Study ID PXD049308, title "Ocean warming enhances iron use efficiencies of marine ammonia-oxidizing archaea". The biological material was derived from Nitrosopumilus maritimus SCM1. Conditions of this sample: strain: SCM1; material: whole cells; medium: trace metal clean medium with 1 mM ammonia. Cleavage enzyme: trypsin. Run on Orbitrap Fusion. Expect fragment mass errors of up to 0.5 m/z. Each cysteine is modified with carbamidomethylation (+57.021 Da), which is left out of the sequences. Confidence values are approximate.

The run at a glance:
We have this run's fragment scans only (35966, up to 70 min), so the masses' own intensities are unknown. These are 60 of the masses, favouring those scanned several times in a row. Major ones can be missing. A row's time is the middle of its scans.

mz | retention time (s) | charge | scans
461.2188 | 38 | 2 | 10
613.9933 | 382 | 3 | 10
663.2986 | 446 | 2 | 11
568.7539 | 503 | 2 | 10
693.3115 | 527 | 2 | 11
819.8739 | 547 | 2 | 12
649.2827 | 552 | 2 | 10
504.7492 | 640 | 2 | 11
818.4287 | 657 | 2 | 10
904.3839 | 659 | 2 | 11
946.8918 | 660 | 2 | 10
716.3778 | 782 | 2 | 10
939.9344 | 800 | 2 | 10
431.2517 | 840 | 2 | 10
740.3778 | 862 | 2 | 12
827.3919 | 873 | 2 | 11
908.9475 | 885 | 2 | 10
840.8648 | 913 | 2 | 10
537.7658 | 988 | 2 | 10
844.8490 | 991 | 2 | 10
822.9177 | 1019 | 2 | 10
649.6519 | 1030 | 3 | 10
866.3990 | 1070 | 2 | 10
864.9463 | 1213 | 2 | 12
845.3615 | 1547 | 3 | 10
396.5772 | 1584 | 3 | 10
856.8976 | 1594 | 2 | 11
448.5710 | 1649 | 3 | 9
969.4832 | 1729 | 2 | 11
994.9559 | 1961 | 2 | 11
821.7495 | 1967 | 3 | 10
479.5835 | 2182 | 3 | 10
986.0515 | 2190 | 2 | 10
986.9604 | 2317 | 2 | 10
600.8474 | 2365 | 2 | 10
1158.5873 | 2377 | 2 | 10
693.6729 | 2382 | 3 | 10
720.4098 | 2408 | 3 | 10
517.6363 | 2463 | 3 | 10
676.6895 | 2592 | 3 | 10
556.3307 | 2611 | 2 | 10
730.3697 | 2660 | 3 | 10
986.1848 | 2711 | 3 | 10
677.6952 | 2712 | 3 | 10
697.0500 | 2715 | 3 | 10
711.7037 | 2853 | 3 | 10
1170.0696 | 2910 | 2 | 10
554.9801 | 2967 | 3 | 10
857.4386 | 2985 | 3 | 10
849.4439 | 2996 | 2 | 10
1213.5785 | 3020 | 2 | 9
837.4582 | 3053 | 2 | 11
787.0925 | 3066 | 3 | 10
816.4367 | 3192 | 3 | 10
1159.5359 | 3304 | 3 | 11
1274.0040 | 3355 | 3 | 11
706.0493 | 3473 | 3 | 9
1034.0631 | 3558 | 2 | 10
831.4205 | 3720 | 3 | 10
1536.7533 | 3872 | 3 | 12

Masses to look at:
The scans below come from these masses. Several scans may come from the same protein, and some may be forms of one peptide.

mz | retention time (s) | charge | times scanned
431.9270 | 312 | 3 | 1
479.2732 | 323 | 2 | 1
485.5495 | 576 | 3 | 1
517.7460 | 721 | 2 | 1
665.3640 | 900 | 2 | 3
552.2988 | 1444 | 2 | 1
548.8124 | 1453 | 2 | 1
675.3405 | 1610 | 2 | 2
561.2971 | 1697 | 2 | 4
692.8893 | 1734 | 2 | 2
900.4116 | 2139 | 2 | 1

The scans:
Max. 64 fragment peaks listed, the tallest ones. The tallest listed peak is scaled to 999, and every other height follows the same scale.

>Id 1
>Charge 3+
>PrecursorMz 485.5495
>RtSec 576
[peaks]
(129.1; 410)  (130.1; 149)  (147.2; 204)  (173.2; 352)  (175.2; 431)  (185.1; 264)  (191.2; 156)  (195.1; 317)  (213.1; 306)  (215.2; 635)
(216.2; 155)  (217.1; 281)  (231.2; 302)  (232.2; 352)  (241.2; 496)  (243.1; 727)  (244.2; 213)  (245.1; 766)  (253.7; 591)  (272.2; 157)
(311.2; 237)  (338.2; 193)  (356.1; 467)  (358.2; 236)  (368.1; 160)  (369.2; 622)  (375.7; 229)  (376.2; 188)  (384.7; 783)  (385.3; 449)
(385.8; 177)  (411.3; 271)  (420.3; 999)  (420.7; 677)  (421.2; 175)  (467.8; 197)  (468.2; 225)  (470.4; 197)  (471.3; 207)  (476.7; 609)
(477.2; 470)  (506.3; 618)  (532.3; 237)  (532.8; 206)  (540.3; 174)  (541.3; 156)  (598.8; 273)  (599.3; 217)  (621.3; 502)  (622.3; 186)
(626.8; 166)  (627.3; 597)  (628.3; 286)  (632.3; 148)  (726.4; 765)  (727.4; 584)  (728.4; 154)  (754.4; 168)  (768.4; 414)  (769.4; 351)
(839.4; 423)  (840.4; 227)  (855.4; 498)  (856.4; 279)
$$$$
Assignment: EEDELAFDHHGR (99%)
Assigned peaks: y1 +R (175.2), y2 +G (232.2), y3 +H (369.2), y4 +H (506.3), y5 +D (621.3), y5^2 (311.2), y6 +F (768.4), y6^2 (384.7), y7 +A (839.4), y7^2 (420.3), y8^2 +L (476.7), y10^2 +DE (598.8), y7-H2O^2 (411.3), y8-H2O^2 (467.8), b2-H2O (241.2), b3-H2O (356.1), a2 (231.2), y5 iso1 (622.3), y7 iso1 (840.4)

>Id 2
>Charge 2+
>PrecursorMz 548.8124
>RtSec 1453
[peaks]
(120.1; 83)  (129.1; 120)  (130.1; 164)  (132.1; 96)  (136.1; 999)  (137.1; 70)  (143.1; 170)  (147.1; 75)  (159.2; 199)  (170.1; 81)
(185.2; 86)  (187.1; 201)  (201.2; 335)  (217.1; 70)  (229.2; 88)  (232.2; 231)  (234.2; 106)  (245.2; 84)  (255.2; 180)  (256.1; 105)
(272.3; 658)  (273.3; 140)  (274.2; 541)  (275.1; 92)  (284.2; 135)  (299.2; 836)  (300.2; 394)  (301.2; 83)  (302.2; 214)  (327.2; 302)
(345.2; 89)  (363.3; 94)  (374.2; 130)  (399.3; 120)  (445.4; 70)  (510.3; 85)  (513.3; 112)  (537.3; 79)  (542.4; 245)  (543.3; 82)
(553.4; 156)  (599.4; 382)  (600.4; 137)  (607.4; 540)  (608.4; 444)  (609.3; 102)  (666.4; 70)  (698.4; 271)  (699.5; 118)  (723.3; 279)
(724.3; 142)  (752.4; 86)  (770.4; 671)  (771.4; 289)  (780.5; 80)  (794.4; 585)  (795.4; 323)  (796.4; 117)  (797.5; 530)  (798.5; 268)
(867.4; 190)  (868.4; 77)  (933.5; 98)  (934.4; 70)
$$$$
Assignment: WIVVGPPNSK (99%)
Assigned peaks: y1 +K (147.1), y2 +S (234.2), y4 +PN (445.4), y5 +P (542.4), y6 +G (599.4), y7 +V (698.4), y8 +V (797.5), b3 +WIV (399.3), y1-H2O (129.1), y1-NH3 (130.1), y2-NH3 (217.1), y8-NH3 (780.5), b5-H2O (537.3), b9-NH3 (933.5), a2 (272.3), y5 iso1 (543.3), y6 iso1 (600.4), y7 iso1 (699.5), y8 iso1 (798.5), b9-NH3 iso1 (934.4)

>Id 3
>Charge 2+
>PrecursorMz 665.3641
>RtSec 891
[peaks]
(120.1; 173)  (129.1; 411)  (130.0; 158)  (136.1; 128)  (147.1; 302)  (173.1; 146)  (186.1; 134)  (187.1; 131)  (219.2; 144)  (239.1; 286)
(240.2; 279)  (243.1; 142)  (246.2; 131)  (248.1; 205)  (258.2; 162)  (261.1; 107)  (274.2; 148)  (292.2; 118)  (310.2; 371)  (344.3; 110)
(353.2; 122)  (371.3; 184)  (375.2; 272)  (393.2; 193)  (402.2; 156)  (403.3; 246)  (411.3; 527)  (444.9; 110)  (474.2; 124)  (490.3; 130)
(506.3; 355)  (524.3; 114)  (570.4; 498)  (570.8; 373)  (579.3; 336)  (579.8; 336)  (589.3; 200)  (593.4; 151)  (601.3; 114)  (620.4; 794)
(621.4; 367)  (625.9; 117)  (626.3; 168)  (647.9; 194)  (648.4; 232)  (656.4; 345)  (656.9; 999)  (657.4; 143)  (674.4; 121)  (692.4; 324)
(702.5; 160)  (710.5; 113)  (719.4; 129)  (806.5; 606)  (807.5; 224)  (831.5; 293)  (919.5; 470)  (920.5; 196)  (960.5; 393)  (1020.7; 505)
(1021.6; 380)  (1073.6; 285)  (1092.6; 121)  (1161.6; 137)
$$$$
Assignment: ATHTISVPYNVK (99%)
Assigned peaks: y1 +K (147.1), y2 +V (246.2), y5 +PYN (620.4), y6 +V (719.4), y7 +S (806.5), y8 +I (919.5), y9 +T (1020.7), y10^2 +H (579.3), b2 +AT (173.1), b3 +H (310.2), b4 +T (411.3), b5 +I (524.3), b7 +SV (710.5), y1-H2O (129.1), b3-H2O (292.2), b4-H2O (393.2), b5-H2O (506.3), b6-H2O (593.4), b7-H2O (692.4), prec-H2O^2 (656.4), Imm-Y (136.1), y5 iso1 (621.4), y8 iso1 (920.5), y9 iso1 (1021.6)

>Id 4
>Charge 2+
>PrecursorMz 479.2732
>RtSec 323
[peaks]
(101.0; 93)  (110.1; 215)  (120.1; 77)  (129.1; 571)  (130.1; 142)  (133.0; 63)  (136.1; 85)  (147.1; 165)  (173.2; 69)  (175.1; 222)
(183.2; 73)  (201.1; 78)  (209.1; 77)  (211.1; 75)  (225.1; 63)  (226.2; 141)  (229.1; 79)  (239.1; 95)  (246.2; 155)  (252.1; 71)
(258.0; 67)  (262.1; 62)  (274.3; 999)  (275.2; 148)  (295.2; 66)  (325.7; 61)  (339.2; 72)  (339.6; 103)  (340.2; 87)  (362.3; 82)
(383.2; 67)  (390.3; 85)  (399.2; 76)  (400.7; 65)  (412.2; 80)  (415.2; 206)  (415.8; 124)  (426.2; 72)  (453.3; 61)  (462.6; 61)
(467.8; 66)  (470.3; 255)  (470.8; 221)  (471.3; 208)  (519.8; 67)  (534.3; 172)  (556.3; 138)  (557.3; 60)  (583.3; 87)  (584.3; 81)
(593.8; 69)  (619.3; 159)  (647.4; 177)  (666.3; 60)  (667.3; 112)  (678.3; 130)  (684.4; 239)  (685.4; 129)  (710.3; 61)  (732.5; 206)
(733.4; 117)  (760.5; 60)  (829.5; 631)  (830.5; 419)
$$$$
Assignment: KPLETDVR (99%)
Assigned peaks: y1 +R (175.1), y2 +V (274.3), y5 +ETD (619.3), y6 +L (732.5), y7 +P (829.5), y7^2 (415.2), b2 +KP (226.2), b3 +L (339.2), b6 +ETD (684.4), b2-NH3 (209.1), b6-H2O (666.3), b6-NH3 (667.3), prec-H2O^2 (470.3), b6 iso1 (685.4), y6 iso1 (733.4), y7 iso1 (830.5)

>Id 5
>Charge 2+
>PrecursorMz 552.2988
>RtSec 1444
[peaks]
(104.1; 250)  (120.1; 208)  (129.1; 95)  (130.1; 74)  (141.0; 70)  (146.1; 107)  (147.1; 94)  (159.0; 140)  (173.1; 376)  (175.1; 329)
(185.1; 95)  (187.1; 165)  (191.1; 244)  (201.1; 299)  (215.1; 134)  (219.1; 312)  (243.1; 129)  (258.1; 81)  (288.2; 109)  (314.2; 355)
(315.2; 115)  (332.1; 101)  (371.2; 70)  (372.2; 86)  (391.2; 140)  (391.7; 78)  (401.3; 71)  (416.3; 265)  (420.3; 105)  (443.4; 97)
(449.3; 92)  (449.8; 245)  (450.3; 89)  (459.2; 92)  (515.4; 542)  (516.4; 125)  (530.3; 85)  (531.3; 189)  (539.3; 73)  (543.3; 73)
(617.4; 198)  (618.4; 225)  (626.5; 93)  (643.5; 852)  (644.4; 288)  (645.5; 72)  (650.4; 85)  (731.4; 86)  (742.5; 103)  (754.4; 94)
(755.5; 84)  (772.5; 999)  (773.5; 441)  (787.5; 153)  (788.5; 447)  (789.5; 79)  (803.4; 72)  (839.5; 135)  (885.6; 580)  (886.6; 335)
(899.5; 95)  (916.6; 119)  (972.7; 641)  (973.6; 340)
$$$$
Assignment: MSLEQVQLR (99%)
Assigned peaks: y1 +R (175.1), y2 +L (288.2), y3 +Q (416.3), y4 +V (515.4), y5 +Q (643.5), y6 +E (772.5), y7 +L (885.6), y8 +S (972.7), b2 +MS (219.1), b3 +L (332.1), b2-H2O (201.1), b3-H2O (314.2), a2 (191.1), y7^2 or b4-H2O (443.4), prec-H2O^2 (543.3), y4 iso1 (516.4), y5 iso1 (644.4), y6 iso1 (773.5), y7 iso1 (886.6), y8 iso1 (973.6)

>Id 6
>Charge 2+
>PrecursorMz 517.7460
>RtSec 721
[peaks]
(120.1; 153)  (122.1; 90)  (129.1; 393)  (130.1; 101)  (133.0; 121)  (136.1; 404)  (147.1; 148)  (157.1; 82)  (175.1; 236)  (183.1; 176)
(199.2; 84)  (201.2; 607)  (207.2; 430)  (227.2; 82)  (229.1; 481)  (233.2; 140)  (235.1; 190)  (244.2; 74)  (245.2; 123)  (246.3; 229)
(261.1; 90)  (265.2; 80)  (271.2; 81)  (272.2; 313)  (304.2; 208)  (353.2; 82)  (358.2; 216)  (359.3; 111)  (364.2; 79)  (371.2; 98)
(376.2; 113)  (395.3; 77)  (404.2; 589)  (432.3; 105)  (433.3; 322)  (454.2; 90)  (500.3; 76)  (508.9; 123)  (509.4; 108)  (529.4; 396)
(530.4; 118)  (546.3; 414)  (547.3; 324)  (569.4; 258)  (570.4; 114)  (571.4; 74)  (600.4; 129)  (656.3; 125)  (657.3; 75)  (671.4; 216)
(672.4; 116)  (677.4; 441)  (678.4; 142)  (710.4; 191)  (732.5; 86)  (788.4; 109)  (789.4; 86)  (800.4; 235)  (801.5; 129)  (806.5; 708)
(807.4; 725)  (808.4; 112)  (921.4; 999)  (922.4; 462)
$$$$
Assignment: IDEMIEER (99%)
Assigned peaks: y1 +R (175.1), y2 +E (304.2), y3 +E (433.3), y4 +I (546.3), y5 +M (677.4), y6 +E (806.5), y7 +D (921.4), b2 +ID (229.1), b3 +E (358.2), y1-H2O (157.1), y6-H2O (788.4), a2 (201.2), prec-H2O^2 (508.9), y5 iso1 (678.4), y7 iso1 (922.4)

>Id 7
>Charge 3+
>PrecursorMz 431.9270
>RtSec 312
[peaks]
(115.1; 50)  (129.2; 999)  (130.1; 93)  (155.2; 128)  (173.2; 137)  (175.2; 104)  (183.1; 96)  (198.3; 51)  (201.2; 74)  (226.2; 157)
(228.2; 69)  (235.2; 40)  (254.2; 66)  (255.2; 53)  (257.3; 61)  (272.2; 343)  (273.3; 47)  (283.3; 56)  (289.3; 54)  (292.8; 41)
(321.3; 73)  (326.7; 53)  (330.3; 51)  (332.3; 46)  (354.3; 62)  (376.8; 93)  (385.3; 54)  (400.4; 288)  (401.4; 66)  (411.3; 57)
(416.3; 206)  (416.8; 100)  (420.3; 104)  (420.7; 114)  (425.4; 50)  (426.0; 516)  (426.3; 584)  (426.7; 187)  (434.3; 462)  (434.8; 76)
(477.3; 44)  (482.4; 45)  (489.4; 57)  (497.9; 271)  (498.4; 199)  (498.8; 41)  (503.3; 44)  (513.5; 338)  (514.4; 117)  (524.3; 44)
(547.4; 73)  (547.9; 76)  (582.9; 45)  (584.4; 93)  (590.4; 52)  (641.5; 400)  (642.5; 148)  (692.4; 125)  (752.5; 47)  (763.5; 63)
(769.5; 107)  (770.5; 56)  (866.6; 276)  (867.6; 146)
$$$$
Assignment: EAVKPQGALKPR (99%)
Assigned peaks: y1 +R (175.2), y2 +P (272.2), y3 +K (400.4), y4 +L (513.5), y5 +A (584.4), y5^2 (292.8), y6 +G (641.5), y6^2 (321.3), y7 +Q (769.5), y7^2 (385.3), y8 +P (866.6), y9^2 +K (497.9), y10^2 +V (547.4), y11^2 +A (582.9), b2 +EA (201.2), b2-H2O (183.1), b4-NH3 (411.3), b7-H2O (692.4), b8-H2O (763.5), a2 (173.2), prec-H2O^3 (426.3), y3 iso1 (401.4), y4 iso1 (514.4), y6 iso1 (642.5), y7 iso1 (770.5), y8 iso1 (867.6)

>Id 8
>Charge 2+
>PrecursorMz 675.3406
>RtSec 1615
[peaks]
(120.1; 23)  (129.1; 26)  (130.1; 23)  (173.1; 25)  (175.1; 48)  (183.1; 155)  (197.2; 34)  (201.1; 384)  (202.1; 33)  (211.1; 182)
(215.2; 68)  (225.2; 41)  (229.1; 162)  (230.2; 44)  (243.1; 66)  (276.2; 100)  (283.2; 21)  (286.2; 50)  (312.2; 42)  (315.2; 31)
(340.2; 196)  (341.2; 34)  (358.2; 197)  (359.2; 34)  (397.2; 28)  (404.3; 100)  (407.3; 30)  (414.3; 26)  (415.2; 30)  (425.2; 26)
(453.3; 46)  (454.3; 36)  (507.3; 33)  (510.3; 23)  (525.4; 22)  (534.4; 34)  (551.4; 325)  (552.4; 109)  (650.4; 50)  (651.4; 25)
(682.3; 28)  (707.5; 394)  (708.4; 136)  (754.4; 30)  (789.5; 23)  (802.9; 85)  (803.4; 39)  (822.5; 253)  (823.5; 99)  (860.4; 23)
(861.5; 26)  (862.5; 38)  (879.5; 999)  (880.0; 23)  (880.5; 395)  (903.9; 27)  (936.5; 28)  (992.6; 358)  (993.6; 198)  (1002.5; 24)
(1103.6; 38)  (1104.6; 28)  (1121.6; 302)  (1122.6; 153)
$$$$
Assignment: EVELGDGVFQTR (99%)
Assigned peaks: y1 +R (175.1), y2 +T (276.2), y3 +Q (404.3), y4 +F (551.4), y5 +V (650.4), y6 +G (707.5), y7 +D (822.5), y8 +G (879.5), y9 +L (992.6), y10 +E (1121.6), b2 +EV (229.1), b3 +E (358.2), y4-NH3 (534.4), y8-H2O (861.5), y8-NH3 (862.5), y10-H2O (1103.6), b2-H2O (211.1), b3-H2O (340.2), b4-H2O (453.3), b5-H2O (510.3), b7-H2O (682.3), a2 (201.1), Imm-F (120.1), b3 iso1 (359.2), y4 iso1 (552.4), y5 iso1 (651.4), y6 iso1 (708.4), y7 iso1 (823.5), y9 iso1 (993.6), y10 iso1 (1122.6)

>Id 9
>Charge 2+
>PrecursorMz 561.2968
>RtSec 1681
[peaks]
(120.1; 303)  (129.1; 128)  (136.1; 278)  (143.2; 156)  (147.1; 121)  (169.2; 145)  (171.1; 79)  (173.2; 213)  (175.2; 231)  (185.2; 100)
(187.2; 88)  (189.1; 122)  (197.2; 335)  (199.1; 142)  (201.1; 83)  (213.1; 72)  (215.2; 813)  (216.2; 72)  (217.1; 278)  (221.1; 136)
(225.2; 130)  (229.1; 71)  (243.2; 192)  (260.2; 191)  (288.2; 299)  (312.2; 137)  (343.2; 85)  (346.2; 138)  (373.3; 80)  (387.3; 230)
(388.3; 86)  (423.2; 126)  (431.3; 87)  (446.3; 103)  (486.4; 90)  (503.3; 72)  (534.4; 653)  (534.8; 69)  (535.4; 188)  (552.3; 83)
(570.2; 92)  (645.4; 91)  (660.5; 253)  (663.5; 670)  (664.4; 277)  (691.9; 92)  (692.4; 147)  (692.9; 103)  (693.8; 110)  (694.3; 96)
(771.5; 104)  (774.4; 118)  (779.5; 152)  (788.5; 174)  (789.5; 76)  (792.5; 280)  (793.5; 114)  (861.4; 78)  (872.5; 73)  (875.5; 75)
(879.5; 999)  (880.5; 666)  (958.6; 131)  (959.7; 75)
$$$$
Assignment: ELSEEFVLR (99%)
Assigned peaks: y1 +R (175.2), y2 +L (288.2), y3 +V (387.3), y4 +F (534.4), y5 +E (663.5), y6 +E (792.5), y7 +S (879.5), b2 +EL (243.2), y5-H2O (645.4), y6-H2O (774.4), y7-H2O (861.4), b2-H2O (225.2), b3-H2O (312.2), b5-H2O (570.2), a2 (215.2), a4 or y7-H2O^2 (431.3), prec-H2O^2 (552.3), Imm-F (120.1), y3 iso1 (388.3), y5 iso1 (664.4), y6 iso1 (793.5), y7 iso1 (880.5)

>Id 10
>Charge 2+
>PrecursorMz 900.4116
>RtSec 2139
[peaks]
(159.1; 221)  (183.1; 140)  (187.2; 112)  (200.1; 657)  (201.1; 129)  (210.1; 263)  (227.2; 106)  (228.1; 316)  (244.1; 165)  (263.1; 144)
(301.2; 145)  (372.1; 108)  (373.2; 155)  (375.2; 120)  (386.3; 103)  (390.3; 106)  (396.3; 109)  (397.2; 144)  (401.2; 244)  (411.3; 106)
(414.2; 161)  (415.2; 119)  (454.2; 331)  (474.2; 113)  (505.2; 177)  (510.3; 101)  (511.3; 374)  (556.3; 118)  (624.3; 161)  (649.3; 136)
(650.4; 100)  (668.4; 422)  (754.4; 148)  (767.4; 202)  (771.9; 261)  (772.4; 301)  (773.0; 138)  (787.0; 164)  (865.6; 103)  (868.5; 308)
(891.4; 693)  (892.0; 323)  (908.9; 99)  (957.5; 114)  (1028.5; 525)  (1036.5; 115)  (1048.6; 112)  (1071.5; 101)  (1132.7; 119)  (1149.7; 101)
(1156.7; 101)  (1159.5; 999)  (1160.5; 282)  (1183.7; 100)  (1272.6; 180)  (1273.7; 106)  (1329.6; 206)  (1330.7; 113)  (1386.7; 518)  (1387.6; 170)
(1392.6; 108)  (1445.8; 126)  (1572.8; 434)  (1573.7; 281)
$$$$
Assignment: QVWGGIMCTVYDQDK (99%)
Assigned peaks: y3 +QDK (390.3), y4 +D (505.2), y5 +Y (668.4), y6 +V (767.4), y7 +T (868.5), y8 +C (1028.5), y9 +M (1159.5), y10 +I (1272.6), y11 +G (1329.6), y12 +G (1386.7), y13 +W (1572.8), y13^2 (787.0), b2 +QV (228.1), b3 +W (414.2), b7 (772.4), b10 +CTV (1132.7), y3-H2O (372.1), y3-NH3 (373.2), b2-H2O (210.1), b3-H2O (396.3), b3-NH3 (397.2), b4-NH3 (454.2), b5-H2O (510.3), b5-NH3 (511.3), b6-NH3 (624.3), b7-H2O (754.4), b12-H2O (1392.6), a2 (200.1), a3 (386.3), prec-H2O^2 (891.4), Imm-W (159.1), y9 iso1 (1160.5), y10 iso1 (1273.7), y11 iso1 (1330.7), y12 iso1 (1387.6), y13 iso1 (1573.7)

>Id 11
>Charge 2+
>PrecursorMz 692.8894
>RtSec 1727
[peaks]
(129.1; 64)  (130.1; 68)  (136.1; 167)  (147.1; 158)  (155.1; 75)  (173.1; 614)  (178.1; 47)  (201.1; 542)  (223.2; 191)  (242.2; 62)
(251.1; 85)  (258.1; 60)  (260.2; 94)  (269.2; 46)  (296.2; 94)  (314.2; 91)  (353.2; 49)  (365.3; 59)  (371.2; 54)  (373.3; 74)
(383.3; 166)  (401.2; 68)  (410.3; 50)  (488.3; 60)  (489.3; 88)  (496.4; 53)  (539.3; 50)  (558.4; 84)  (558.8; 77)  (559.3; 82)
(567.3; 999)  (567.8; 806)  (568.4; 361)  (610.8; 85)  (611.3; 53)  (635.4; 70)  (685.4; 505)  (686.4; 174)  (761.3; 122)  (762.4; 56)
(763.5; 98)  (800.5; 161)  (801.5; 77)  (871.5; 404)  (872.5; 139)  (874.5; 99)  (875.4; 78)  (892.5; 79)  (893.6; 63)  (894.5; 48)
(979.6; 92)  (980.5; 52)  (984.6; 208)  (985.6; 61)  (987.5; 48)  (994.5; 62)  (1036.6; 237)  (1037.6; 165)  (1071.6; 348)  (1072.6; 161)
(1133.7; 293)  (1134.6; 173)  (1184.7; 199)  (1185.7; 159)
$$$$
Assignment: TVLSLADPVNVEK (99%)
Assigned peaks: y1 +K (147.1), y4 +NVE (489.3), y6 +PV (685.4), y7 +D (800.5), y8 +A (871.5), y9 +L (984.6), y10 +S (1071.6), y11 +L (1184.7), b2 +TV (201.1), b3 +L (314.2), b4 +S (401.2), y1-H2O (129.1), y1-NH3 (130.1), y2-H2O (258.1), b3-H2O (296.2), b4-H2O (383.3), b5-H2O (496.4), b6-H2O (567.3), a2 (173.1), a4 (373.3), y6 iso1 (686.4), y7 iso1 (801.5), y8 iso1 (872.5), y9 iso1 (985.6), y10 iso1 (1072.6), y11 iso1 (1185.7)

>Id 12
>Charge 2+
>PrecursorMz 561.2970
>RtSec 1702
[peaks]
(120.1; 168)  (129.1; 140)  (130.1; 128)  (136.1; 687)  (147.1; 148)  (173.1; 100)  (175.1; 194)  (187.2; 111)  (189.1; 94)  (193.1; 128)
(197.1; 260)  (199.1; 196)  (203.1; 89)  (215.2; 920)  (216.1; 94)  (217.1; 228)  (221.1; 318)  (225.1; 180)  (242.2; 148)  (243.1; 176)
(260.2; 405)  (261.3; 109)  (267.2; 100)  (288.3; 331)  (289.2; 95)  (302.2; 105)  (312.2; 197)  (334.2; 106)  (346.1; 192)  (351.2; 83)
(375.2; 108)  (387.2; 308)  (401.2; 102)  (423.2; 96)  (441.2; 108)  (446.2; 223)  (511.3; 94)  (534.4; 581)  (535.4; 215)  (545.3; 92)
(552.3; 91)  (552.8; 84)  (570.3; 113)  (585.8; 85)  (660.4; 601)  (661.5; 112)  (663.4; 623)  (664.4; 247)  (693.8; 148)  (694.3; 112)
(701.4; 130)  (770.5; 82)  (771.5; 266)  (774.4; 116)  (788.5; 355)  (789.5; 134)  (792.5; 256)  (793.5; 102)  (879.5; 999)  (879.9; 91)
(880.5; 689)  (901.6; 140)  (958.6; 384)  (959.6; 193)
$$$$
The same precursor as scan 9 and at about the same time. Recurring here: scan 9's b2, y1, y2, y3, y4, y5, y6 and y7.
Assignment: ELSEEFVLR (99%)
Assigned peaks: y1 +R (175.1), y2 +L (288.3), y3 +V (387.2), y4 +F (534.4), y5 +E (663.4), y6 +E (792.5), y7 +S (879.5), b2 +EL (243.1), y6-H2O (774.4), b2-H2O (225.1), b3-H2O (312.2), b4-H2O (441.2), b5-H2O (570.3), a2 (215.2), a3 (302.2), prec-H2O^2 (552.3), Imm-F (120.1), y4 iso1 (535.4), y5 iso1 (664.4), y6 iso1 (793.5)

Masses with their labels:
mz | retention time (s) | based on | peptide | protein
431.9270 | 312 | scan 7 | EAVKPQGALKPR | SNF7 (A9A552)
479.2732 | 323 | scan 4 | KPLETDVR | Uncharacterized protein (A9A3I4)
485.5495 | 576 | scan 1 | EEDELAFDHHGR | Uncharacterized protein (A9A3I4)
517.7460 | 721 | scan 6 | IDEMIEER | TENA/THI-4 domain protein (A9A400)
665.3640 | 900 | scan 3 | ATHTISVPYNVK | Uncharacterized protein (A9A3I4)
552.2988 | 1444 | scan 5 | MSLEQVQLR | SNF7 (A9A552)
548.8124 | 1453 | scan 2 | WIVVGPPNSK | Glyoxalase/bleomycin resistance protein/dioxygenase (A9A3S3)
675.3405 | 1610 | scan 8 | EVELGDGVFQTR | Uncharacterized protein (A9A3I4)
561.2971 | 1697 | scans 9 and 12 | ELSEEFVLR | Uncharacterized protein (A9A3I4)
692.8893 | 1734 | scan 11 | TVLSLADPVNVEK | Glyoxalase/bleomycin resistance protein/dioxygenase (A9A3S3)
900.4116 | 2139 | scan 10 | QVWGGIMCTVYDQDK | Glyoxalase/bleomycin resistance protein/dioxygenase (A9A3S3)

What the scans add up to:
- Scans 1, 3, 4, 8, 9 and 12: 5 peptides of Uncharacterized protein (Nmar_1020, A9A3I4). These scans cover residues 72-95, 125-136 and 184-200 of its 234 residues.
- Scans 2, 10 and 11: 3 peptides of Glyoxalase/bleomycin resistance protein/dioxygenase (Nmar_1439, A9A3S3). These scans cover residues 42-64 and 110-124 of its 136 residues.
- Scans 5 and 7: 2 peptides of SNF7 (Nmar_0061, A9A552). These scans cover residues 22-33 and 100-108 of its 216 residues.